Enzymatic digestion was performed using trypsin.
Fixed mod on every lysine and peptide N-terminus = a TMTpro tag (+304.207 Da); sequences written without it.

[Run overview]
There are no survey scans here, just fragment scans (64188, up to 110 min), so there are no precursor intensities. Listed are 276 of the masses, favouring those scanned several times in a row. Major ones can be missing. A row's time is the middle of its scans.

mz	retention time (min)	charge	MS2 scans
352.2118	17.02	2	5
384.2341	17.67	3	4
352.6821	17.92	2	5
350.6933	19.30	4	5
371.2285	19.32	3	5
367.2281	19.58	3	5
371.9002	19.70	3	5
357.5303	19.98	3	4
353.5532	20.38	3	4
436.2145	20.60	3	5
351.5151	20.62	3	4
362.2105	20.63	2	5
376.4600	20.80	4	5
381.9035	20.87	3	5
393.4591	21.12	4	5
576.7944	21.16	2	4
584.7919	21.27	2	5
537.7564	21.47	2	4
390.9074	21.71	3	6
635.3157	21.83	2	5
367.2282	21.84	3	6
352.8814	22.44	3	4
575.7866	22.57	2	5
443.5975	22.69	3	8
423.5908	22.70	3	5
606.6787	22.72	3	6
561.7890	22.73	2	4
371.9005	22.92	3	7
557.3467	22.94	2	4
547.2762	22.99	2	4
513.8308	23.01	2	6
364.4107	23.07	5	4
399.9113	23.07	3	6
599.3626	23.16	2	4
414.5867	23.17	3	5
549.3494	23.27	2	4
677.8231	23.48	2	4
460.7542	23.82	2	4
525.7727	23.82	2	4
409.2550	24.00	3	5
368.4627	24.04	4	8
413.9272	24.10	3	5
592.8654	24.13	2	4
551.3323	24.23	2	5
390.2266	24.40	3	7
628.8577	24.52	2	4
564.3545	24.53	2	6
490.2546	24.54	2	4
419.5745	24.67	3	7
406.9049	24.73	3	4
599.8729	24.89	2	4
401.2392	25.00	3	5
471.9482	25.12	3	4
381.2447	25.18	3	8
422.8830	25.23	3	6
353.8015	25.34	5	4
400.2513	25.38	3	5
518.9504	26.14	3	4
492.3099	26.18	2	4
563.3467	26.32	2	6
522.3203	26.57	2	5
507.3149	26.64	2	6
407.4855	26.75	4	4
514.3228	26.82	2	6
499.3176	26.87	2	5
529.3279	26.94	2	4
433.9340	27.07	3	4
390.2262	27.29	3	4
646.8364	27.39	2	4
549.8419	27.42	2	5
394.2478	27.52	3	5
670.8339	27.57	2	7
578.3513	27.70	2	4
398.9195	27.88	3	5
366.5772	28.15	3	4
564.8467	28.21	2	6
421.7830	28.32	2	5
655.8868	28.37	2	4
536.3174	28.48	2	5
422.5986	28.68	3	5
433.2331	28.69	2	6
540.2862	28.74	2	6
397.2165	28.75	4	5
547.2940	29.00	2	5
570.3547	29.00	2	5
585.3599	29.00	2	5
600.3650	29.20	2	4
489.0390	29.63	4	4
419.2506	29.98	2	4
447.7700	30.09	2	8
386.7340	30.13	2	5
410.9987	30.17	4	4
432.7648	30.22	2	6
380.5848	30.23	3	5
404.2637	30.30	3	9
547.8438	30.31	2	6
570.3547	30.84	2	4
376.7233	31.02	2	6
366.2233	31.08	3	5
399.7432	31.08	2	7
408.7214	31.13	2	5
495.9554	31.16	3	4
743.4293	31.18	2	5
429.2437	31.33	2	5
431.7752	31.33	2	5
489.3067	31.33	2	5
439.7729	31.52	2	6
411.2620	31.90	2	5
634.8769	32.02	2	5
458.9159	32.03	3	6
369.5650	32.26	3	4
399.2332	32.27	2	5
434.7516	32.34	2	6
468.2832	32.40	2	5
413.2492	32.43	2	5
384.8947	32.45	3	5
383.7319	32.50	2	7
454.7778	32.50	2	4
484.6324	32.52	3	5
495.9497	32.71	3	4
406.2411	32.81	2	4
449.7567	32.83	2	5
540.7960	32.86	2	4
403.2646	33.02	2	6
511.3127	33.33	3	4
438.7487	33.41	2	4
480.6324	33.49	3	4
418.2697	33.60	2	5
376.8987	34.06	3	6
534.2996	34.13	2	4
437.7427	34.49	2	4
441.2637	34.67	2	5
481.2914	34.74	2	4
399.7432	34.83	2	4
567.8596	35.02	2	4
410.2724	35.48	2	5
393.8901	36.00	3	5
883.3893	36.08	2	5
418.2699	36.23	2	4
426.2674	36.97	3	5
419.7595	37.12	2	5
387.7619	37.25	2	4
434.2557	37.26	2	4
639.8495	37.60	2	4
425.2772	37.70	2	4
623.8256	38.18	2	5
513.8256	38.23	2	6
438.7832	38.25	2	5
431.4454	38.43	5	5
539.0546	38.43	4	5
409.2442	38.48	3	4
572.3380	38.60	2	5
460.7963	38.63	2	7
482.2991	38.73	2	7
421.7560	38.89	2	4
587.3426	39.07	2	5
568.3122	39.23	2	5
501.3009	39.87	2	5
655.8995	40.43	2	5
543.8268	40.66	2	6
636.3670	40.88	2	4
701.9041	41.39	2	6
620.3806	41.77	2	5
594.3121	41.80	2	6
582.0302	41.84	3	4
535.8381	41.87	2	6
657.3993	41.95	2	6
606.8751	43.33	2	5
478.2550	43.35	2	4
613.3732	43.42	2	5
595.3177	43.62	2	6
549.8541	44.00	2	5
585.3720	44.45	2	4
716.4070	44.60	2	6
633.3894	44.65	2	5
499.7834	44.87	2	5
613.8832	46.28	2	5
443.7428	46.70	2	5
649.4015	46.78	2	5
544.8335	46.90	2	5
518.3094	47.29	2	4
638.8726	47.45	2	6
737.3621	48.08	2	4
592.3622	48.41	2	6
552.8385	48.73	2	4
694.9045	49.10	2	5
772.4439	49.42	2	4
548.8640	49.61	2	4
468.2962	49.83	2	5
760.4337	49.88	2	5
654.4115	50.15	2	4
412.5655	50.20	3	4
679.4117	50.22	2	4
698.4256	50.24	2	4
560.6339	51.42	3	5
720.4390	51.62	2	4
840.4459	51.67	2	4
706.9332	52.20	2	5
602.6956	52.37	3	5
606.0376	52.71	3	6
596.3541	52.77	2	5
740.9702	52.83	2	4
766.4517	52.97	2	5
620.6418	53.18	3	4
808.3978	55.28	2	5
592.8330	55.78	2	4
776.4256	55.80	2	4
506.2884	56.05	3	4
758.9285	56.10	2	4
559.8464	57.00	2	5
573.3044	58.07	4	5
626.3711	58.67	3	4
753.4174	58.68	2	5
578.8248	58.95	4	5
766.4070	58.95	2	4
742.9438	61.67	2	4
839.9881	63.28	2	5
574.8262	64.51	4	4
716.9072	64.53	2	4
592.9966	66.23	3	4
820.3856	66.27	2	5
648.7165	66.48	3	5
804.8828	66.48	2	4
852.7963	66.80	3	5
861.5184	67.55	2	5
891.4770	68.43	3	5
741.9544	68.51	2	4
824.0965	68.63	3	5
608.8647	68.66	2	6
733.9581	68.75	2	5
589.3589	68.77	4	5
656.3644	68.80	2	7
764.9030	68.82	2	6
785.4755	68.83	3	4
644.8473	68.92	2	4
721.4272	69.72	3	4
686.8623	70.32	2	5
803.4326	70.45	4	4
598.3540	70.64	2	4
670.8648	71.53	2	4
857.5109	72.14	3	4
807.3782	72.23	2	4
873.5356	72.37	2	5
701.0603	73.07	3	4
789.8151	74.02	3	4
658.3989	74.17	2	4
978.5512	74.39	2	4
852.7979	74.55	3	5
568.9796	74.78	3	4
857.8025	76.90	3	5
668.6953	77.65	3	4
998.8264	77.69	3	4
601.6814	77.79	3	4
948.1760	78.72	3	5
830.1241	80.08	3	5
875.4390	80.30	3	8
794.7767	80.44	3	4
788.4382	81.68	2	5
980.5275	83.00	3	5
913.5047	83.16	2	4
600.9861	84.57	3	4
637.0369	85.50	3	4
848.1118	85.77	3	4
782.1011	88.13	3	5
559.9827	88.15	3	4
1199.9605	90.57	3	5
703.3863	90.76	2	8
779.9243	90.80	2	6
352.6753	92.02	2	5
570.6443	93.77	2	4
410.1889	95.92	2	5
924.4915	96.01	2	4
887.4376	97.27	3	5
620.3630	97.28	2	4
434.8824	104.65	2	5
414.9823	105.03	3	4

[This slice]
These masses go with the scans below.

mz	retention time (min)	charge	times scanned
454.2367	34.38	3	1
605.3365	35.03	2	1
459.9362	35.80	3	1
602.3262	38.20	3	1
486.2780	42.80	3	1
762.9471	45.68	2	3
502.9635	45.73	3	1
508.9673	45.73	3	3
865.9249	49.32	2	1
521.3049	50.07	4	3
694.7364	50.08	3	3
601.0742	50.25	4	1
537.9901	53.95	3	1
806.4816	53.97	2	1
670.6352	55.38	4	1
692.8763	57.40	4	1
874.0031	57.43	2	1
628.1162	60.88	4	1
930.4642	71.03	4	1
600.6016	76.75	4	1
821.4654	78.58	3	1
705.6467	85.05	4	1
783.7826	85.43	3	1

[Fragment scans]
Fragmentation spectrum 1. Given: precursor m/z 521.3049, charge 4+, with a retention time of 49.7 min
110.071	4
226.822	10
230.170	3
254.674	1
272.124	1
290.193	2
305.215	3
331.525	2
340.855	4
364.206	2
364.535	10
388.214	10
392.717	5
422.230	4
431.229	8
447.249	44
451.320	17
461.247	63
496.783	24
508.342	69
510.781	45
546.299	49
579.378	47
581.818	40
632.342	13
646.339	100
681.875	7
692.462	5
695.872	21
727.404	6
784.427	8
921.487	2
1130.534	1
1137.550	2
Match: GVHEGHVAAEVIAGK
Est. probability: 0.99
Not ruled out: n/a
Explained peaks:
110.071	4	imm. H
226.822	10	?
230.170	3	?
254.674	1	y2²⁺
272.124	1	internal-AAE
290.193	2	y3²⁺
305.215	3	whole tag
331.525	2	?
340.855	4	b7³⁺
364.206	2	b4²⁺
364.535	10	b8³⁺
388.214	10	b9³⁺
392.717	5	b5²⁺
422.230	4	?
431.229	8	b10³⁺
447.249	44	?
451.320	17	y1
461.247	63	b6²⁺
496.783	24	?
508.342	69	y2
510.781	45	b7²⁺
546.299	49	b8²⁺
579.378	47	y3
581.818	40	b9²⁺
632.342	13	?
646.339	100	b10²⁺
681.875	7	?
692.462	5	y4
695.872	21	b11²⁺
727.404	6	b4
784.427	8	b5
921.487	2	b6
1130.534	1	?
1137.550	2	?

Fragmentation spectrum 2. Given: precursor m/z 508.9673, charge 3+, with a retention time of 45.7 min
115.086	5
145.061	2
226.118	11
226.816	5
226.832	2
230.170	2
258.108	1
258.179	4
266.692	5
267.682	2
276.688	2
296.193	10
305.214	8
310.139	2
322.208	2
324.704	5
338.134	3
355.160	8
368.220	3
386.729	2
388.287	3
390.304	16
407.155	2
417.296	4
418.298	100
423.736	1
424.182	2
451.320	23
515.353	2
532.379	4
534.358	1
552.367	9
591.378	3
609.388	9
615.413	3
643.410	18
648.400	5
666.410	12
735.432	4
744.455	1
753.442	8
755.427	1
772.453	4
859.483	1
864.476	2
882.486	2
Match: IPQESGGTK
Est. probability: 0.99
Not ruled out: n/a
Explained peaks:
115.086	5	?
145.061	2	internal-SG
226.118	11	internal-PQ
226.816	5	?
226.832	2	?
230.170	2	?
258.108	1	internal-QE
258.179	4	?
266.692	5	?
267.682	2	y2-H2O²⁺
276.688	2	y2²⁺
296.193	10	y3-H2O²⁺
305.214	8	whole tag
310.139	2	?
322.208	2	?
324.704	5	y4-H2O²⁺
338.134	3	?
355.160	8	internal-PQE
368.220	3	y5-H2O²⁺
386.729	2	?
388.287	3	?
390.304	16	a1
407.155	2	?
417.296	4	?
418.298	100	b1
423.736	1	?
424.182	2	?
451.320	23	y1
515.353	2	b2
532.379	4	?
534.358	1	y2-H2O
552.367	9	y2
591.378	3	y3-H2O
609.388	9	y3
615.413	3	a3
643.410	18	b3
648.400	5	y4-H2O
666.410	12	y4
735.432	4	y5-H2O
744.455	1	a4
753.442	8	y5
755.427	1	b4-NH3
772.453	4	b4
859.483	1	b5
864.476	2	y6-H2O
882.486	2	y6

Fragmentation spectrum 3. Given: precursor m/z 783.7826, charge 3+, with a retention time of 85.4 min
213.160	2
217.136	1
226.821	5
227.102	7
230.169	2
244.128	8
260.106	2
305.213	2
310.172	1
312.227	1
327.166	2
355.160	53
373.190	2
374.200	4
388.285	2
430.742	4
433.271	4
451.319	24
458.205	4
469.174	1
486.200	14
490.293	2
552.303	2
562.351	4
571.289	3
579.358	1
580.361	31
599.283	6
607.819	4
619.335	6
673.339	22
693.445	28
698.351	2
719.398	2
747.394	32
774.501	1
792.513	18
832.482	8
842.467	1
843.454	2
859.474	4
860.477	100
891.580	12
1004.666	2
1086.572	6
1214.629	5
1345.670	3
Match: QGEQIPEQMIVVLEK
Est. probability: 0.99
Not ruled out: n/a
Explained peaks:
213.160	2	internal-IV
217.136	1	?
226.821	5	?
227.102	7	internal-PE
230.169	2	?
244.128	8	?
260.106	2	internal-QM
305.213	2	whole tag
310.172	1	?
312.227	1	internal-IVV
327.166	2	?
355.160	53	internal-PEQ
373.190	2	internal-QMI
374.200	4	?
388.285	2	?
430.742	4	?
433.271	4	b1
451.319	24	y1
458.205	4	?
469.174	1	?
486.200	14	internal-PEQM
490.293	2	b2
552.303	2	?
562.351	4	y2-H2O
571.289	3	?
579.358	1	?
580.361	31	y2
599.283	6	internal-PEQMI
607.819	4	?
619.335	6	b3
673.339	22	?
693.445	28	y3
698.351	2	internal-PEQMIV
719.398	2	a4
747.394	32	b4
774.501	1	y4-H2O
792.513	18	y4
832.482	8	a5
842.467	1	b5-H2O
843.454	2	b5-NH3
859.474	4	?
860.477	100	b5
891.580	12	y5
1004.666	2	y6
1086.572	6	b7
1214.629	5	b8
1345.670	3	b9

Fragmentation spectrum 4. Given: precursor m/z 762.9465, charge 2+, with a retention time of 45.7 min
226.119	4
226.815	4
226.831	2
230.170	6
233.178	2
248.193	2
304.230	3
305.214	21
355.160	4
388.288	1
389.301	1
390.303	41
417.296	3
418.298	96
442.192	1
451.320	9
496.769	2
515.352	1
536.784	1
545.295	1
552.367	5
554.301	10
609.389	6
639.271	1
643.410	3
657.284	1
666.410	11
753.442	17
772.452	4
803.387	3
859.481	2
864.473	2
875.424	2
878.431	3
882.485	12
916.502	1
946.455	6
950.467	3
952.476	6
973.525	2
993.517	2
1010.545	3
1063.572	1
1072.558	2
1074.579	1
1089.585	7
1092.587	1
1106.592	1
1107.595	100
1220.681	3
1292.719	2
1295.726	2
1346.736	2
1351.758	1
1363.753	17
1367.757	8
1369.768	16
Same neutral mass as scan 2, in a different charge state and at about the same time. Recurring here: scan 2's b4, b5, y1, y2, y3, y4, y5 and y6.
Match: IPQESGGTK
Est. probability: 0.99
Not ruled out: n/a
Explained peaks:
226.119	4	internal-PQ
226.815	4	?
226.831	2	?
230.170	6	?
233.178	2	?
248.193	2	?
304.230	3	?
305.214	21	whole tag
355.160	4	internal-PQE
388.288	1	?
389.301	1	?
390.303	41	a1
417.296	3	?
418.298	96	b1
442.192	1	internal-PQES
451.320	9	y1
496.769	2	y7-H2O²⁺
515.352	1	b2
536.784	1	?
545.295	1	y8-H2O²⁺
552.367	5	y2
554.301	10	y8²⁺
609.389	6	y3
639.271	1	?
643.410	3	b3
657.284	1	?
666.410	11	y4
753.442	17	y5
772.452	4	b4
803.387	3	?
859.481	2	b5
864.473	2	y6-H2O
875.424	2	?
878.431	3	?
882.485	12	y6
916.502	1	b6
946.455	6	?
950.467	3	?
952.476	6	?
973.525	2	b7
993.517	2	y7-NH3
1010.545	3	y7
1063.572	1	?
1072.558	2	?
1074.579	1	b8
1089.585	7	y8-H2O
1092.587	1	?
1106.592	1	?
1107.595	100	y8
1220.681	3	?
1292.719	2	?
1295.726	2	?
1346.736	2	?
1351.758	1	?
1363.753	17	?
1367.757	8	?
1369.768	16	?

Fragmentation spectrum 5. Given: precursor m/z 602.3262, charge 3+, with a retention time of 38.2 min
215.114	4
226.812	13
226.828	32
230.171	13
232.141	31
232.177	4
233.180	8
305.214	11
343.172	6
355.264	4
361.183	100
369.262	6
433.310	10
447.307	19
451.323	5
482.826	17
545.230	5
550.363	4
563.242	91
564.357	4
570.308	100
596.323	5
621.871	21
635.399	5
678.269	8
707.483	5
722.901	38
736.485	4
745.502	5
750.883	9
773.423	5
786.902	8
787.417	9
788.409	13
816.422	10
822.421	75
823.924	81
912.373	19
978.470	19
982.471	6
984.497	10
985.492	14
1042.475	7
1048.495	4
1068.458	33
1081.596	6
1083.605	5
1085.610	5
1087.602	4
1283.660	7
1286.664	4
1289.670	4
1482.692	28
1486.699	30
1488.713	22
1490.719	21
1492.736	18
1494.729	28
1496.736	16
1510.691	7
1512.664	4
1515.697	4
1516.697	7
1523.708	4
Match: KGVAYDSDEGR
Est. probability: 0.99
Not ruled out: n/a
Explained peaks:
215.114	4	y2-NH3
226.812	13	?
226.828	32	?
230.171	13	?
232.141	31	y2
232.177	4	?
233.180	8	?
305.214	11	whole tag
343.172	6	y3-H2O
355.264	4	?
361.183	100	y3
369.262	6	b1²⁺
433.310	10	?
447.307	19	b3²⁺
451.323	5	?
482.826	17	b4²⁺
545.230	5	y5-H2O
550.363	4	?
563.242	91	y5
564.357	4	b5²⁺
570.308	100	?
596.323	5	precursor-H2O³⁺
621.871	21	b6²⁺
635.399	5	?
678.269	8	y6
707.483	5	?
722.901	38	b8²⁺
736.485	4	?
745.502	5	?
750.883	9	?
773.423	5	?
786.902	8	?
787.417	9	b9²⁺
788.409	13	?
816.422	10	?
822.421	75	?
823.924	81	?
912.373	19	y8
978.470	19	?
982.471	6	?
984.497	10	?
985.492	14	?
1042.475	7	?
1048.495	4	?
1068.458	33	y10
1081.596	6	?
1083.605	5	?
1085.610	5	?
1087.602	4	?
1283.660	7	?
1286.664	4	?
1289.670	4	?
1482.692	28	?
1486.699	30	?
1488.713	22	?
1490.719	21	?
1492.736	18	?
1494.729	28	?
1496.736	16	?
1510.691	7	?
1512.664	4	?
1515.697	4	?
1516.697	7	?
1523.708	4	?

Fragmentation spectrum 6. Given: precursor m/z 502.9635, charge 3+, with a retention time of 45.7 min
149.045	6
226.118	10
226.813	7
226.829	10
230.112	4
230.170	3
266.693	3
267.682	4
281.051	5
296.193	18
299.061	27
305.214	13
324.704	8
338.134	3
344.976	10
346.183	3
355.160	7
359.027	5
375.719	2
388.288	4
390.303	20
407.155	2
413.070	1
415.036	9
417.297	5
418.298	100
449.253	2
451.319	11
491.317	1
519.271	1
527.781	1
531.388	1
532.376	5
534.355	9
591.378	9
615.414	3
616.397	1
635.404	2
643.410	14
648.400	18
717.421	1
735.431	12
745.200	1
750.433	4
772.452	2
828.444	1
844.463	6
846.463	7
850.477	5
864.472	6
Compared with scan 4, this peptide measures about 18.01 Da lighter. Recurring here: that scan's b1, b3, b4 and y1. Moved by the same mass: scan 4's y2 to 534.355, y3 to 591.378, y4 to 648.400, y5 to 735.431, y6 to 864.472.
Match: IPQESGGT[Dehydrated]K
Est. probability: 0.90
Not ruled out: n/a
Explained peaks:
149.045	6	?
226.118	10	internal-PQ
226.813	7	?
226.829	10	?
230.112	4	?
230.170	3	?
266.693	3	?
267.682	4	y2²⁺
281.051	5	?
296.193	18	y3²⁺
299.061	27	?
305.214	13	whole tag
324.704	8	y4²⁺
338.134	3	?
344.976	10	?
346.183	3	?
355.160	7	internal-PQE
359.027	5	?
375.719	2	?
388.288	4	?
390.303	20	a1
407.155	2	?
413.070	1	?
415.036	9	?
417.297	5	?
418.298	100	b1
449.253	2	?
451.319	11	y1
491.317	1	?
519.271	1	?
527.781	1	?
531.388	1	?
532.376	5	?
534.355	9	y2
591.378	9	y3
615.414	3	a3
616.397	1	?
635.404	2	?
643.410	14	b3
648.400	18	y4
717.421	1	y5-H2O
735.431	12	y5
745.200	1	?
750.433	4	?
772.452	2	b4
828.444	1	?
844.463	6	?
846.463	7	y6-H2O
850.477	5	?
864.472	6	y6

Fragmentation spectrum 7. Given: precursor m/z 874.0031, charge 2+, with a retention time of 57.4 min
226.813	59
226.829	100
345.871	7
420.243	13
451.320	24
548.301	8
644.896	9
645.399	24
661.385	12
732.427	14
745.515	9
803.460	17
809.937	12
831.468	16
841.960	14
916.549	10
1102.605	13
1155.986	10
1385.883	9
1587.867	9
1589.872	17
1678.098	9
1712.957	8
Match: DQLAAIADGHK
Est. probability: 0.99
Not ruled out: n/a
Explained peaks:
226.813	59	?
226.829	100	?
345.871	7	?
420.243	13	b1
451.320	24	y1
548.301	8	b2
644.896	9	?
645.399	24	y3
661.385	12	b3
732.427	14	b4
745.515	9	?
803.460	17	b5
809.937	12	?
831.468	16	y5
841.960	14	?
916.549	10	b6
1102.605	13	b8
1155.986	10	?
1385.883	9	?
1587.867	9	?
1589.872	17	?
1678.098	9	?
1712.957	8	?

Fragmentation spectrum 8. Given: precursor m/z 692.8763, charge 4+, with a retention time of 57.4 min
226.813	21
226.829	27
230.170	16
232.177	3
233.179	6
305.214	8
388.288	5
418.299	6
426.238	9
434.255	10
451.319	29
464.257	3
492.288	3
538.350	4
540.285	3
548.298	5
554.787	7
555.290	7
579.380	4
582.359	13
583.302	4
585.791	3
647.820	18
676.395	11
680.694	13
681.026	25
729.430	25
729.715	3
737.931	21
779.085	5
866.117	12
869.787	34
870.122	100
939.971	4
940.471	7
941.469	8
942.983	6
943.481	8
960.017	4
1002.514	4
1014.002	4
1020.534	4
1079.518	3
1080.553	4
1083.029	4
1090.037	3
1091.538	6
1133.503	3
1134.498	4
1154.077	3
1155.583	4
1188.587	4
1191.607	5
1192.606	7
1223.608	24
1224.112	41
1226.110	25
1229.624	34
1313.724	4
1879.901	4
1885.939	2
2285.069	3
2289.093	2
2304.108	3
Match: ENFRQEGEPTKDFMK
Est. probability: 0.99
Not ruled out: n/a
Explained peaks:
226.813	21	?
226.829	27	?
230.170	16	?
232.177	3	?
233.179	6	?
305.214	8	whole tag
388.288	5	?
418.299	6	?
426.238	9	b4²⁺
434.255	10	b1
451.319	29	y1
464.257	3	?
492.288	3	y7³⁺
538.350	4	?
540.285	3	?
548.298	5	b2
554.787	7	b6²⁺
555.290	7	b6²⁺ iso1
579.380	4	?
582.359	13	y2
583.302	4	b7²⁺
585.791	3	?
647.820	18	b8²⁺
676.395	11	?
680.694	13	b12³⁺
681.026	25	b12³⁺ iso1
729.430	25	y3
729.715	3	b13³⁺
737.931	21	y7²⁺
779.085	5	y14³⁺
866.117	12	?
869.787	34	?
870.122	100	?
939.971	4	?
940.471	7	?
941.469	8	?
942.983	6	?
943.481	8	?
960.017	4	?
1002.514	4	?
1014.002	4	?
1020.534	4	b12²⁺
1079.518	3	?
1080.553	4	?
1083.029	4	?
1090.037	3	?
1091.538	6	b6-NH3
1133.503	3	?
1134.498	4	?
1154.077	3	?
1155.583	4	?
1188.587	4	?
1191.607	5	?
1192.606	7	?
1223.608	24	?
1224.112	41	?
1226.110	25	?
1229.624	34	?
1313.724	4	?
1879.901	4	?
1885.939	2	?
2285.069	3	?
2289.093	2	?
2304.108	3	?

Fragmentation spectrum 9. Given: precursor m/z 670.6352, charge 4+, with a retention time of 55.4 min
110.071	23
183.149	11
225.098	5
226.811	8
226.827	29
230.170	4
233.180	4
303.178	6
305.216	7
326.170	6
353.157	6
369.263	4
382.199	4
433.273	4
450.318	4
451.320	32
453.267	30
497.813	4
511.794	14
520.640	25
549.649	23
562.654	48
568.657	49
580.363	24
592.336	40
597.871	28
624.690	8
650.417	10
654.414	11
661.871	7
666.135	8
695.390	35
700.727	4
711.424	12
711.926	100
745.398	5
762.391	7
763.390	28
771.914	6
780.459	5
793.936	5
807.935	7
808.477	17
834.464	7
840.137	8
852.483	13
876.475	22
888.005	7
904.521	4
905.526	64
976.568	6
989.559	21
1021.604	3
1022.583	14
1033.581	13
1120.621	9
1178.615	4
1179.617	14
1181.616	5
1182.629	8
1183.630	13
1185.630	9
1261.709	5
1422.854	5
Match: KEGATVLDHSGAPLDEK
Est. probability: 0.99
Not ruled out: n/a
Explained peaks:
110.071	23	imm. H
183.149	11	?
225.098	5	internal-HS
226.811	8	?
226.827	29	?
230.170	4	?
233.180	4	?
303.178	6	?
305.216	7	whole tag
326.170	6	internal-PLD
353.157	6	internal-HSGA
369.263	4	b1²⁺
382.199	4	?
433.273	4	?
450.318	4	?
451.320	32	y1
453.267	30	y5²⁺
497.813	4	b4²⁺
511.794	14	?
520.640	25	b9³⁺
549.649	23	b10³⁺
562.654	48	?
568.657	49	b11³⁺
580.363	24	y2
592.336	40	b12³⁺
597.871	28	b6²⁺
624.690	8	b13³⁺
650.417	10	?
654.414	11	b7²⁺
661.871	7	?
666.135	8	precursor-H2O⁴⁺
695.390	35	y3
700.727	4	b15³⁺
711.424	12	?
711.926	100	b8²⁺
745.398	5	?
762.391	7	?
763.390	28	?
771.914	6	?
780.459	5	b9²⁺
793.936	5	?
807.935	7	?
808.477	17	y4
834.464	7	?
840.137	8	?
852.483	13	b11²⁺
876.475	22	?
888.005	7	b12²⁺
904.521	4	?
905.526	64	y5
976.568	6	y6
989.559	21	?
1021.604	3	?
1022.583	14	?
1033.581	13	y7
1120.621	9	y8
1178.615	4	?
1179.617	14	?
1181.616	5	?
1182.629	8	?
1183.630	13	?
1185.630	9	?
1261.709	5	?
1422.854	5	b8

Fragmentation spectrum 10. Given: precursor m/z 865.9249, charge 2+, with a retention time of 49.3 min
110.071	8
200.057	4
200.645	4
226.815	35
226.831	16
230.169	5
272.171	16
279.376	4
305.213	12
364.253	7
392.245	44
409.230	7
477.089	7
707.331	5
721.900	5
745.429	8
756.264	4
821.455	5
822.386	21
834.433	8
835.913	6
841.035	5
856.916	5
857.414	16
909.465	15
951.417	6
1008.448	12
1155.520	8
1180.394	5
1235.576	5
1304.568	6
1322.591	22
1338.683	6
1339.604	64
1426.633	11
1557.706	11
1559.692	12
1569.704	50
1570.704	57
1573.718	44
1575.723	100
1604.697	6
Match: SPSFGEYYSHPR
Est. probability: 0.99
Not ruled out: n/a
Explained peaks:
110.071	8	imm. H
200.057	4	?
200.645	4	?
226.815	35	?
226.831	16	?
230.169	5	?
272.171	16	y2
279.376	4	?
305.213	12	whole tag
364.253	7	a1
392.245	44	b1
409.230	7	y3
477.089	7	?
707.331	5	?
721.900	5	?
745.429	8	?
756.264	4	?
821.455	5	?
822.386	21	y6
834.433	8	?
835.913	6	?
841.035	5	?
856.916	5	precursor-H2O²⁺
857.414	16	precursor-NH3²⁺
909.465	15	b6
951.417	6	?
1008.448	12	y8
1155.520	8	y9
1180.394	5	?
1235.576	5	b8
1304.568	6	?
1322.591	22	?
1338.683	6	?
1339.604	64	y11
1426.633	11	?
1557.706	11	?
1559.692	12	?
1569.704	50	?
1570.704	57	?
1573.718	44	?
1575.723	100	?
1604.697	6	?

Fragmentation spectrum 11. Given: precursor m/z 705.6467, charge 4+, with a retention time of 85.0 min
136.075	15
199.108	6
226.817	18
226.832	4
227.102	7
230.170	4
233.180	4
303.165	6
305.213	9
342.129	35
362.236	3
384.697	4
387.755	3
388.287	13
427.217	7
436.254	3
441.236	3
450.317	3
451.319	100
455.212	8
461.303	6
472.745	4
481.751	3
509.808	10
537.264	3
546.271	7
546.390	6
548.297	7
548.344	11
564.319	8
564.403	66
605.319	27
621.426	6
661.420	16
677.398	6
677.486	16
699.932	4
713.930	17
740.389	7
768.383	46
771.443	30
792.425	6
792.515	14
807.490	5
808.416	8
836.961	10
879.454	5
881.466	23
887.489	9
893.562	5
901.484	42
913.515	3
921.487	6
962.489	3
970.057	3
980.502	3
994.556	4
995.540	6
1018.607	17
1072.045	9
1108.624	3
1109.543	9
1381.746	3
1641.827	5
Match: GADGYLLKDMEPEDLLK
Est. probability: 0.99
Not ruled out: n/a
Explained peaks:
136.075	15	imm. Y
199.108	6	internal-EP-CO
226.817	18	?
226.832	4	?
227.102	7	internal-EP
230.170	4	?
233.180	4	?
303.165	6	?
305.213	9	whole tag
342.129	35	internal-PED
362.236	3	b1
384.697	4	?
387.755	3	y4-H2O²⁺
388.287	13	?
427.217	7	?
436.254	3	?
441.236	3	?
450.317	3	?
451.319	100	y1
455.212	8	internal-PEDL
461.303	6	?
472.745	4	?
481.751	3	?
509.808	10	y6²⁺
537.264	3	?
546.271	7	?
546.390	6	y2-H2O
548.297	7	b3
548.344	11	?
564.319	8	?
564.403	66	y2
605.319	27	b4
621.426	6	?
661.420	16	internal-LKD
677.398	6	?
677.486	16	y3
699.932	4	?
713.930	17	b8²⁺
740.389	7	a5
768.383	46	b5
771.443	30	b9²⁺
792.425	6	?
792.515	14	y4
807.490	5	?
808.416	8	internal-KDME
836.961	10	b10²⁺
879.454	5	?
881.466	23	b6
887.489	9	?
893.562	5	?
901.484	42	b11²⁺
913.515	3	y10²⁺
921.487	6	?
962.489	3	?
970.057	3	y11²⁺
980.502	3	?
994.556	4	b7
995.540	6	?
1018.607	17	y6
1072.045	9	b14²⁺
1108.624	3	?
1109.543	9	?
1381.746	3	?
1641.827	5	?

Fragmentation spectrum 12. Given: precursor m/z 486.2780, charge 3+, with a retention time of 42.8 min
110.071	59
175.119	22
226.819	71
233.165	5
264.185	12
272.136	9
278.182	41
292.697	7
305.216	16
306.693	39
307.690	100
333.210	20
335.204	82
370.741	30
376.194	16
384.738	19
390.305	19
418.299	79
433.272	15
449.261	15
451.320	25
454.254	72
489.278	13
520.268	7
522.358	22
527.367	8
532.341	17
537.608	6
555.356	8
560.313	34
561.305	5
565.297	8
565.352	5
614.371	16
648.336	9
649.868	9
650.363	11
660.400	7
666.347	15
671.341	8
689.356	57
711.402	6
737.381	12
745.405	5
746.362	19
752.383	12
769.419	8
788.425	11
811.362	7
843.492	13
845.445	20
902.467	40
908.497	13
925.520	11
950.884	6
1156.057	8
Match: LHGGVEAISNR
Est. probability: 0.99
Not ruled out: n/a
Explained peaks:
110.071	59	imm. H
175.119	22	y1
226.819	71	?
233.165	5	?
264.185	12	?
272.136	9	y2-NH3
278.182	41	b2²⁺
292.697	7	?
305.216	16	whole tag
306.693	39	b3²⁺
307.690	100	?
333.210	20	?
335.204	82	b4²⁺
370.741	30	?
376.194	16	y3
384.738	19	b5²⁺
390.305	19	a1
418.299	79	b1
433.272	15	?
449.261	15	b6²⁺
451.320	25	?
454.254	72	?
489.278	13	y4
520.268	7	y10²⁺
522.358	22	?
527.367	8	a2
532.341	17	?
537.608	6	?
555.356	8	b2
560.313	34	y5
561.305	5	?
565.297	8	?
565.352	5	?
614.371	16	?
648.336	9	?
649.868	9	?
650.363	11	?
660.400	7	?
666.347	15	?
671.341	8	y6-H2O
689.356	57	y6
711.402	6	?
737.381	12	?
745.405	5	?
746.362	19	?
752.383	12	?
769.419	8	?
788.425	11	y7
811.362	7	?
843.492	13	?
845.445	20	y8
902.467	40	y9
908.497	13	?
925.520	11	?
950.884	6	?
1156.057	8	?

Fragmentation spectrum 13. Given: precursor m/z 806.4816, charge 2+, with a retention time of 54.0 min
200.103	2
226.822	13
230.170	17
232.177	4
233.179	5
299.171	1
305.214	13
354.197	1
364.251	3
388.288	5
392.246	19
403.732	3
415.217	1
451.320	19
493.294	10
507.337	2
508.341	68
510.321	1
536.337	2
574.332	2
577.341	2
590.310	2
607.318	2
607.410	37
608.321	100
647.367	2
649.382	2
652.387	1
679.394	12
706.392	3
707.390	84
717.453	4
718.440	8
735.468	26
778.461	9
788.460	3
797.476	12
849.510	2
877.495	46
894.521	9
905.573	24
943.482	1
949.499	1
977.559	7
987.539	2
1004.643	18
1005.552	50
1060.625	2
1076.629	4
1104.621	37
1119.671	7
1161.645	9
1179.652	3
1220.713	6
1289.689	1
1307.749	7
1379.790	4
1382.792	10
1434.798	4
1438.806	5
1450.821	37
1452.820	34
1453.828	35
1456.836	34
Match: STDVVAQVGK
Est. probability: 0.99
Not ruled out: n/a
Explained peaks:
200.103	2	internal-AQ
226.822	13	?
230.170	17	?
232.177	4	?
233.179	5	?
299.171	1	internal-VAQ
305.214	13	whole tag
354.197	1	?
364.251	3	a1
388.288	5	?
392.246	19	b1
403.732	3	?
415.217	1	internal-TDVV
451.320	19	y1
493.294	10	b2
507.337	2	?
508.341	68	y2
510.321	1	?
536.337	2	?
574.332	2	?
577.341	2	?
590.310	2	b3-H2O
607.318	2	?
607.410	37	y3
608.321	100	b3
647.367	2	?
649.382	2	?
652.387	1	?
679.394	12	a4
706.392	3	?
707.390	84	b4
717.453	4	y4-H2O
718.440	8	y4-NH3
735.468	26	y4
778.461	9	?
788.460	3	?
797.476	12	precursor-H2O²⁺
849.510	2	?
877.495	46	b6
894.521	9	?
905.573	24	y6
943.482	1	?
949.499	1	?
977.559	7	a7
987.539	2	b7-H2O
1004.643	18	y7
1005.552	50	b7
1060.625	2	?
1076.629	4	a8
1104.621	37	b8
1119.671	7	y8
1161.645	9	b9
1179.652	3	?
1220.713	6	y9
1289.689	1	?
1307.749	7	?
1379.790	4	?
1382.792	10	?
1434.798	4	?
1438.806	5	?
1450.821	37	?
1452.820	34	?
1453.828	35	?
1456.836	34	?

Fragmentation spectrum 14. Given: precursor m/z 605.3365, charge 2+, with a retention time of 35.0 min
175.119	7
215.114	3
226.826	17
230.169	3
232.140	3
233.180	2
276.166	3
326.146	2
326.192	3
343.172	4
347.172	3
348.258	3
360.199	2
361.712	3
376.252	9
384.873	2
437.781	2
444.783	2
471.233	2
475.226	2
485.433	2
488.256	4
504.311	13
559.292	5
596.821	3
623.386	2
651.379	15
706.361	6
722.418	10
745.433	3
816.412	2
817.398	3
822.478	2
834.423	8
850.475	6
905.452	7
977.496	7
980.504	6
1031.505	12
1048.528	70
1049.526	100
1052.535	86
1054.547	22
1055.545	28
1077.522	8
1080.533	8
Match: AQFAQQGR
Est. probability: 0.99
Not ruled out: n/a
Explained peaks:
175.119	7	y1
215.114	3	y2-NH3
226.826	17	?
230.169	3	?
232.140	3	y2
233.180	2	?
276.166	3	?
326.146	2	?
326.192	3	?
343.172	4	y3-NH3
347.172	3	internal-QFA
348.258	3	a1
360.199	2	y3
361.712	3	?
376.252	9	b1
384.873	2	?
437.781	2	?
444.783	2	?
471.233	2	y4-NH3
475.226	2	?
485.433	2	?
488.256	4	y4
504.311	13	b2
559.292	5	y5
596.821	3	precursor-NH3²⁺
623.386	2	a3
651.379	15	b3
706.361	6	y6
722.418	10	b4
745.433	3	?
816.412	2	?
817.398	3	y7-NH3
822.478	2	a5
834.423	8	y7
850.475	6	b5
905.452	7	?
977.496	7	?
980.504	6	?
1031.505	12	?
1048.528	70	?
1049.526	100	?
1052.535	86	?
1054.547	22	?
1055.545	28	?
1077.522	8	?
1080.533	8	?

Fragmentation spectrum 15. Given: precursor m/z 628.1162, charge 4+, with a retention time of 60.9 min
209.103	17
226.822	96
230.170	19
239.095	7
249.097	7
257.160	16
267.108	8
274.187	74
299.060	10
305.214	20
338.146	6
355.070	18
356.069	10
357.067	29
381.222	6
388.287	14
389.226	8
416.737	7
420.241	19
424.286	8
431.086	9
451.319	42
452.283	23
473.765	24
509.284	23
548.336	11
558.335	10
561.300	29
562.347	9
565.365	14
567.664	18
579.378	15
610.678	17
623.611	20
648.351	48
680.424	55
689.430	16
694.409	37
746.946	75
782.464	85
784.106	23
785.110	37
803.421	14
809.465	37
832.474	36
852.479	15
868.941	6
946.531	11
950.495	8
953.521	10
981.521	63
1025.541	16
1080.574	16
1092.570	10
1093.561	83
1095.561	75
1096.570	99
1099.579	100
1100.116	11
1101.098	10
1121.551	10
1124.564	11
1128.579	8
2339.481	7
Match: DIDLAIKDAHETQK
Est. probability: 0.99
Not ruled out: n/a
Explained peaks:
209.103	17	?
226.822	96	?
230.170	19	?
239.095	7	?
249.097	7	?
257.160	16	?
267.108	8	?
274.187	74	?
299.060	10	?
305.214	20	whole tag
338.146	6	internal-AHE
355.070	18	?
356.069	10	?
357.067	29	?
381.222	6	?
388.287	14	?
389.226	8	?
416.737	7	?
420.241	19	b1
424.286	8	?
431.086	9	?
451.319	42	y1
452.283	23	?
473.765	24	y5²⁺
509.284	23	y6²⁺
548.336	11	?
558.335	10	?
561.300	29	?
562.347	9	y2-NH3
565.365	14	?
567.664	18	b10³⁺
579.378	15	y2
610.678	17	b11³⁺
623.611	20	precursor-H2O⁴⁺
648.351	48	b3
680.424	55	y3
689.430	16	b7²⁺
694.409	37	?
746.946	75	b8²⁺
782.464	85	b9²⁺
784.106	23	?
785.110	37	?
803.421	14	?
809.465	37	y4
832.474	36	b5
852.479	15	?
868.941	6	?
946.531	11	y5
950.495	8	?
953.521	10	?
981.521	63	?
1025.541	16	?
1080.574	16	?
1092.570	10	?
1093.561	83	?
1095.561	75	?
1096.570	99	?
1099.579	100	?
1100.116	11	?
1101.098	10	?
1121.551	10	?
1124.564	11	?
1128.579	8	?
2339.481	7	?
Probably mixed in: FLETGEVR [z=2] - 274.187 -> y2, 561.300 -> y5, 565.365 -> b2, 694.409 -> b3, 803.421 -> y7, 852.479 -> b5, 981.521 -> b6

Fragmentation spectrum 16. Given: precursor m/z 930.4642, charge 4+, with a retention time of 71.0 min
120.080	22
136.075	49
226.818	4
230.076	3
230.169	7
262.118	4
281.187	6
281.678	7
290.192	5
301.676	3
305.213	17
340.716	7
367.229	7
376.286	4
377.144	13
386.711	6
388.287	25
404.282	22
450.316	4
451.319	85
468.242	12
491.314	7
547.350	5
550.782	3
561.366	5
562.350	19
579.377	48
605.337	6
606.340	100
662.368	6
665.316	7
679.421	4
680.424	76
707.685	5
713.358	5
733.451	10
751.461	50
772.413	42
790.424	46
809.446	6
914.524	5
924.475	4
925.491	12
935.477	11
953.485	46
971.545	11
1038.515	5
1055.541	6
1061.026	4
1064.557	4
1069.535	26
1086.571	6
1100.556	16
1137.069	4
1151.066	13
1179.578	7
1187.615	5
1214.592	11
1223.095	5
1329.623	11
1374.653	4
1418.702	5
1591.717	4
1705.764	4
Match: VSDPSYFNDFDNKYGSSTDGYATQK
Est. probability: 0.99
Not ruled out: n/a
Explained peaks:
120.080	22	imm. F
136.075	49	imm. Y
226.818	4	?
230.076	3	internal-ND
230.169	7	?
262.118	4	internal-FN
281.187	6	?
281.678	7	y2-NH3²⁺
290.192	5	y2²⁺
301.676	3	?
305.213	17	whole tag
340.716	7	y3²⁺
367.229	7	y4-H2O²⁺
376.286	4	a1
377.144	13	internal-FND
386.711	6	?
388.287	25	?
404.282	22	b1
450.316	4	?
451.319	85	y1
468.242	12	?
491.314	7	b2
547.350	5	internal-NK
550.782	3	?
561.366	5	y2-H2O
562.350	19	y2-NH3
579.377	48	y2
605.337	6	?
606.340	100	b3
662.368	6	?
665.316	7	?
679.421	4	?
680.424	76	y3
707.685	5	?
713.358	5	?
733.451	10	y4-H2O
751.461	50	y4
772.413	42	b5-H2O
790.424	46	b5
809.446	6	internal-FDNK
914.524	5	y5
924.475	4	?
925.491	12	a6
935.477	11	b6-H2O
953.485	46	b6
971.545	11	y6
1038.515	5	?
1055.541	6	?
1061.026	4	b13-NH3²⁺
1064.557	4	y14²⁺
1069.535	26	b13²⁺
1086.571	6	y7
1100.556	16	b7
1137.069	4	?
1151.066	13	b14²⁺
1179.578	7	b15²⁺
1187.615	5	y8
1214.592	11	b8
1223.095	5	b16²⁺
1329.623	11	b9
1374.653	4	b19²⁺
1418.702	5	y11
1591.717	4	b11
1705.764	4	b12

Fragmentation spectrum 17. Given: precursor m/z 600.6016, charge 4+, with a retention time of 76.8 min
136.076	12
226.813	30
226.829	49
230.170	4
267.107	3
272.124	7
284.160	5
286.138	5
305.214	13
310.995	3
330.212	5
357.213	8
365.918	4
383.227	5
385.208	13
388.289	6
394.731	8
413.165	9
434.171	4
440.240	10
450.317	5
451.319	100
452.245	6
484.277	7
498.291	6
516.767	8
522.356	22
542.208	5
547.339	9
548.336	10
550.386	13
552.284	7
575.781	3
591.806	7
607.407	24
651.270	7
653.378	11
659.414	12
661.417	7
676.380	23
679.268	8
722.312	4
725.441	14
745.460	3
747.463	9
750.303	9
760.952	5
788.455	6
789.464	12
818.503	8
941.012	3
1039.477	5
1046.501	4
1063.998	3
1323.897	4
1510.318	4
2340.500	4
Match: LEEILKDAPESDK
Est. probability: 0.99
Not ruled out: n/a
Explained peaks:
136.076	12	?
226.813	30	?
226.829	49	?
230.170	4	?
267.107	3	?
272.124	7	?
284.160	5	?
286.138	5	?
305.214	13	whole tag
310.995	3	?
330.212	5	?
357.213	8	?
365.918	4	?
383.227	5	?
385.208	13	?
388.289	6	?
394.731	8	?
413.165	9	internal-DAPE
434.171	4	?
440.240	10	y5²⁺
450.317	5	?
451.319	100	y1
452.245	6	?
484.277	7	?
498.291	6	?
516.767	8	?
522.356	22	?
542.208	5	?
547.339	9	b2
548.336	10	y2-H2O
550.386	13	?
552.284	7	?
575.781	3	?
591.806	7	?
607.407	24	?
651.270	7	?
653.378	11	y3
659.414	12	b6-NH3²⁺
661.417	7	internal-LKD
676.380	23	b3
679.268	8	?
722.312	4	?
725.441	14	b7²⁺
745.460	3	?
747.463	9	?
750.303	9	?
760.952	5	b8²⁺
788.455	6	?
789.464	12	b4
818.503	8	?
941.012	3	?
1039.477	5	?
1046.501	4	?
1063.998	3	?
1323.897	4	?
1510.318	4	?
2340.500	4	?

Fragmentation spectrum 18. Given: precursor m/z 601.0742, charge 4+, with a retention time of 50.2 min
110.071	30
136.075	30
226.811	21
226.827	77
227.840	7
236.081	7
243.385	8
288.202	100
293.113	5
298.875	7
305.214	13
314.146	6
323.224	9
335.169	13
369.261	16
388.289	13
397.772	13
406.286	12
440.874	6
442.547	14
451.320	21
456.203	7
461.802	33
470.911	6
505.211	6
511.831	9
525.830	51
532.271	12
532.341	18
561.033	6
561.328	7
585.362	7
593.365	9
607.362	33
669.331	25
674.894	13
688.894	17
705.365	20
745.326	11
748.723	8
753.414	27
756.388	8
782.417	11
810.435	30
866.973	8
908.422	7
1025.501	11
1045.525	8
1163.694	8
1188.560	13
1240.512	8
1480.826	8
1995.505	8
Match: KGQQYYENLHEDIR
Est. probability: 0.99
Not ruled out: n/a
Explained peaks:
110.071	30	imm. H
136.075	30	imm. Y
226.811	21	?
226.827	77	?
227.840	7	?
236.081	7	?
243.385	8	?
288.202	100	y2
293.113	5	internal-YE
298.875	7	?
305.214	13	whole tag
314.146	6	internal-GQQ
323.224	9	?
335.169	13	y5²⁺
369.261	16	b1²⁺
388.289	13	?
397.772	13	b2²⁺
406.286	12	?
440.874	6	?
442.547	14	?
451.320	21	?
456.203	7	?
461.802	33	b3²⁺
470.911	6	?
505.211	6	?
511.831	9	?
525.830	51	b4²⁺
532.271	12	y4
532.341	18	?
561.033	6	?
561.328	7	?
585.362	7	?
593.365	9	?
607.362	33	b5²⁺
669.331	25	y5
674.894	13	?
688.894	17	b6²⁺
705.365	20	b12³⁺
745.326	11	?
748.723	8	?
753.414	27	b7²⁺
756.388	8	?
782.417	11	y6
810.435	30	b8²⁺
866.973	8	b9²⁺
908.422	7	?
1025.501	11	y8
1045.525	8	?
1163.694	8	?
1188.560	13	y9
1240.512	8	?
1480.826	8	?
1995.505	8	?

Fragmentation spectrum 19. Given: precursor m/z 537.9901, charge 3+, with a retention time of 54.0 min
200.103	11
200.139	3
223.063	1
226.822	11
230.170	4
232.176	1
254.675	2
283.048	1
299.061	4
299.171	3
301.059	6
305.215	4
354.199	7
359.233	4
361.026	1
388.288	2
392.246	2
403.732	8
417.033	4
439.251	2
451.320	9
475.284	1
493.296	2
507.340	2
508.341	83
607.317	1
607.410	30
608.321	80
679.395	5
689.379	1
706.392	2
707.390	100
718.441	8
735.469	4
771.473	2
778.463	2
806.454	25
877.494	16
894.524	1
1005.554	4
Same neutral mass as scan 13, in a different charge state and at about the same time. The peaks in common include scan 13's b3, b4, b6, b7, y1, y2, y3 and y4.
Match: STDVVAQVGK
Est. probability: 0.99
Not ruled out: n/a
Explained peaks:
200.103	11	internal-AQ
200.139	3	?
223.063	1	?
226.822	11	?
230.170	4	?
232.176	1	?
254.675	2	y2²⁺
283.048	1	?
299.061	4	?
299.171	3	internal-VAQ
301.059	6	?
305.215	4	whole tag
354.199	7	?
359.233	4	?
361.026	1	?
388.288	2	?
392.246	2	b1
403.732	8	?
417.033	4	?
439.251	2	?
451.320	9	y1
475.284	1	b2-H2O
493.296	2	b2
507.340	2	?
508.341	83	y2
607.317	1	?
607.410	30	y3
608.321	80	b3
679.395	5	a4
689.379	1	b4-H2O
706.392	2	?
707.390	100	b4
718.441	8	y4-NH3
735.469	4	y4
771.473	2	?
778.463	2	a5
806.454	25	b5
877.494	16	b6
894.524	1	?
1005.554	4	b7

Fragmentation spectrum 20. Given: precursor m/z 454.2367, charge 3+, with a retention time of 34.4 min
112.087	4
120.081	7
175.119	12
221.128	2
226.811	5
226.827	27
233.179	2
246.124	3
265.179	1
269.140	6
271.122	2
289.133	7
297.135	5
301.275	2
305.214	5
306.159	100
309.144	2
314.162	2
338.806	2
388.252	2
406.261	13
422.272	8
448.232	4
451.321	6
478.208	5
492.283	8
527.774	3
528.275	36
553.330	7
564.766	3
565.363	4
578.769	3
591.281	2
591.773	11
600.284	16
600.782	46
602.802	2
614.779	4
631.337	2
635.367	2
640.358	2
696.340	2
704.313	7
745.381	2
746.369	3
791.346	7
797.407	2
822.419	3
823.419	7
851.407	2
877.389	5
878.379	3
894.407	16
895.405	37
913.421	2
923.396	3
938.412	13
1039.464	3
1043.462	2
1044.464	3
Match: TFSSRGDMR
Est. probability: 0.90
Not ruled out: n/a
Explained peaks:
112.087	4	imm. R-NH3
120.081	7	imm. F
175.119	12	y1
221.128	2	?
226.811	5	?
226.827	27	?
233.179	2	?
246.124	3	?
265.179	1	?
269.140	6	?
271.122	2	?
289.133	7	y2-NH3
297.135	5	?
301.275	2	?
305.214	5	whole tag
306.159	100	y2
309.144	2	y5-NH3²⁺
314.162	2	?
338.806	2	?
388.252	2	?
406.261	13	b1
422.272	8	?
448.232	4	precursor-H2O³⁺
451.321	6	?
478.208	5	y4
492.283	8	?
527.774	3	?
528.275	36	b7²⁺
553.330	7	b2
564.766	3	?
565.363	4	?
578.769	3	?
591.281	2	?
591.773	11	?
600.284	16	?
600.782	46	?
602.802	2	?
614.779	4	?
631.337	2	?
635.367	2	?
640.358	2	b3
696.340	2	?
704.313	7	y6-NH3
745.381	2	?
746.369	3	?
791.346	7	y7-NH3
797.407	2	?
822.419	3	?
823.419	7	?
851.407	2	?
877.389	5	?
878.379	3	?
894.407	16	?
895.405	37	?
913.421	2	?
923.396	3	?
938.412	13	y8-NH3
1039.464	3	?
1043.462	2	?
1044.464	3	?

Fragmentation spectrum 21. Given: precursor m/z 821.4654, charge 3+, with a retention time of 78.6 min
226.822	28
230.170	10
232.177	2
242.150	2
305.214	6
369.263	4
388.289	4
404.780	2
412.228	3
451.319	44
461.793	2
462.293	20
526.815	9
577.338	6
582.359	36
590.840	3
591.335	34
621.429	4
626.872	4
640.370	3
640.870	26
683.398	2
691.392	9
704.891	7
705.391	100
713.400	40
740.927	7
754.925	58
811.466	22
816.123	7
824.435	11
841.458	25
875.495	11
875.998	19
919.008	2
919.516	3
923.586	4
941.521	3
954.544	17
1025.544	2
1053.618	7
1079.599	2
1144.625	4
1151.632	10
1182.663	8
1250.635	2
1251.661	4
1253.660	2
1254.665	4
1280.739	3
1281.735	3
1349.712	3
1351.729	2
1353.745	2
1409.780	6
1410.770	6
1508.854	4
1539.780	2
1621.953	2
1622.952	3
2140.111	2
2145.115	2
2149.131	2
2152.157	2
Match: KADEEVEVLQMMK
Est. probability: 0.99
Not ruled out: n/a
Explained peaks:
226.822	28	?
230.170	10	?
232.177	2	?
242.150	2	internal-LQ
305.214	6	whole tag
369.263	4	b1²⁺
388.289	4	?
404.780	2	b2²⁺
412.228	3	?
451.319	44	y1
461.793	2	?
462.293	20	b3²⁺
526.815	9	b4²⁺
577.338	6	?
582.359	36	y2
590.840	3	?
591.335	34	b5²⁺
621.429	4	?
626.872	4	?
640.370	3	?
640.870	26	b6²⁺
683.398	2	?
691.392	9	?
704.891	7	?
705.391	100	b7²⁺
713.400	40	y3
740.927	7	?
754.925	58	b8²⁺
811.466	22	b9²⁺
816.123	7	?
824.435	11	y4-NH3
841.458	25	y4
875.495	11	b10²⁺
875.998	19	b10²⁺ iso1
919.008	2	?
919.516	3	?
923.586	4	b3
941.521	3	?
954.544	17	y5
1025.544	2	?
1053.618	7	y6
1079.599	2	?
1144.625	4	?
1151.632	10	?
1182.663	8	y7
1250.635	2	?
1251.661	4	?
1253.660	2	?
1254.665	4	?
1280.739	3	b6
1281.735	3	b6 iso1
1349.712	3	?
1351.729	2	?
1353.745	2	?
1409.780	6	b7
1410.770	6	y9
1508.854	4	b8
1539.780	2	?
1621.953	2	?
1622.952	3	?
2140.111	2	?
2145.115	2	?
2149.131	2	?
2152.157	2	?

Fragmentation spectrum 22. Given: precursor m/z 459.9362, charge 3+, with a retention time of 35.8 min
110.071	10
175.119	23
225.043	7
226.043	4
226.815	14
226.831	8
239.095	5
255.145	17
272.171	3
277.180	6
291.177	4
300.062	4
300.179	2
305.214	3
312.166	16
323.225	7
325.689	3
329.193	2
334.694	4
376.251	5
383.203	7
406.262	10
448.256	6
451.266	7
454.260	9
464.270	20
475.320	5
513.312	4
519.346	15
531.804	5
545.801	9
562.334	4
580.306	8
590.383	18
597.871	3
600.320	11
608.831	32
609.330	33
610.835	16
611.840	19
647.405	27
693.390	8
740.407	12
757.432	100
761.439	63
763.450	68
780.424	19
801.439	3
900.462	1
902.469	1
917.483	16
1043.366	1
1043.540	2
Match: RHSIEYLR
Est. probability: 0.99
Not ruled out: n/a
Explained peaks:
110.071	10	imm. H
175.119	23	y1
225.043	7	?
226.043	4	?
226.815	14	?
226.831	8	?
239.095	5	?
255.145	17	?
272.171	3	?
277.180	6	?
291.177	4	b2-NH3²⁺
300.062	4	?
300.179	2	?
305.214	3	whole tag
312.166	16	?
323.225	7	?
325.689	3	?
329.193	2	?
334.694	4	b3-NH3²⁺
376.251	5	?
383.203	7	?
406.262	10	?
448.256	6	?
451.266	7	y3
454.260	9	precursor-NH3³⁺
464.270	20	b5²⁺
475.320	5	?
513.312	4	?
519.346	15	?
531.804	5	?
545.801	9	b6²⁺
562.334	4	?
580.306	8	y4
590.383	18	?
597.871	3	?
600.320	11	?
608.831	32	?
609.330	33	?
610.835	16	?
611.840	19	?
647.405	27	?
693.390	8	y5
740.407	12	?
757.432	100	?
761.439	63	?
763.450	68	?
780.424	19	y6
801.439	3	?
900.462	1	y7-NH3
902.469	1	?
917.483	16	y7
1043.366	1	?
1043.540	2	?

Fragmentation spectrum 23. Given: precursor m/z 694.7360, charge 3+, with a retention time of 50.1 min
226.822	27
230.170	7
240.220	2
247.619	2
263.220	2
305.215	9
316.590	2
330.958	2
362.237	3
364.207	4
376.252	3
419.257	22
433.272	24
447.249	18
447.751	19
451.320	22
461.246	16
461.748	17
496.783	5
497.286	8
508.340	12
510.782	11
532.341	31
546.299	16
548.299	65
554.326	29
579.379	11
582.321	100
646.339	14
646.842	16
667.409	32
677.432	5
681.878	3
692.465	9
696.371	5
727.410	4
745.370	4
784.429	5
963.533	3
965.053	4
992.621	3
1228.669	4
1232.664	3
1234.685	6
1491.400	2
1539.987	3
The same neutral mass as scan 1, at another charge and at about the same time. Recurring here: that scan's b6²⁺, b7²⁺, b8²⁺, b10²⁺, y1, y2, y3 and y4.
Match: GVHEGHVAAEVIAGK
Est. probability: 0.99
Not ruled out: n/a
Explained peaks:
226.822	27	?
230.170	7	?
240.220	2	?
247.619	2	?
263.220	2	?
305.215	9	whole tag
316.590	2	?
330.958	2	?
362.237	3	b1
364.207	4	b4²⁺
376.252	3	?
419.257	22	?
433.272	24	?
447.249	18	?
447.751	19	?
451.320	22	y1
461.246	16	b6²⁺
461.748	17	b6²⁺ iso1
496.783	5	?
497.286	8	?
508.340	12	y2
510.782	11	b7²⁺
532.341	31	?
546.299	16	b8²⁺
548.299	65	?
554.326	29	?
579.379	11	y3
582.321	100	?
646.339	14	b10²⁺
646.842	16	b10²⁺ iso1
667.409	32	?
677.432	5	?
681.878	3	?
692.465	9	y4
696.371	5	?
727.410	4	b4
745.370	4	?
784.429	5	b5
963.533	3	?
965.053	4	?
992.621	3	?
1228.669	4	?
1232.664	3	?
1234.685	6	?
1491.400	2	?
1539.987	3	?

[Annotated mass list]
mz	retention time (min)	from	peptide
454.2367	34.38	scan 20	TFSSRGDMR
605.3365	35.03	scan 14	AQFAQQGR
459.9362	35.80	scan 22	RHSIEYLR
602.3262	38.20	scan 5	KGVAYDSDEGR
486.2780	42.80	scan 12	LHGGVEAISNR
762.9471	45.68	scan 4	IPQESGGTK
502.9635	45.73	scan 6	IPQESGGT[Dehydrated]K
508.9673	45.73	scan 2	IPQESGGTK
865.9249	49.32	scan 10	SPSFGEYYSHPR
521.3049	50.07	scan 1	GVHEGHVAAEVIAGK
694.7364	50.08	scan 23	GVHEGHVAAEVIAGK
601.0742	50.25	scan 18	KGQQYYENLHEDIR
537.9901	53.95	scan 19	STDVVAQVGK
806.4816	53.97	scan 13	STDVVAQVGK
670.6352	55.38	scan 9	KEGATVLDHSGAPLDEK
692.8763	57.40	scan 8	ENFRQEGEPTKDFMK
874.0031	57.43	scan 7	DQLAAIADGHK
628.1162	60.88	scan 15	DIDLAIKDAHETQK
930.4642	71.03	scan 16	VSDPSYFNDFDNKYGSSTDGYATQK
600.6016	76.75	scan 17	LEEILKDAPESDK
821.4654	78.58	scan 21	KADEEVEVLQMMK
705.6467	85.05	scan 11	GADGYLLKDMEPEDLLK
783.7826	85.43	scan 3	QGEQIPEQMIVVLEK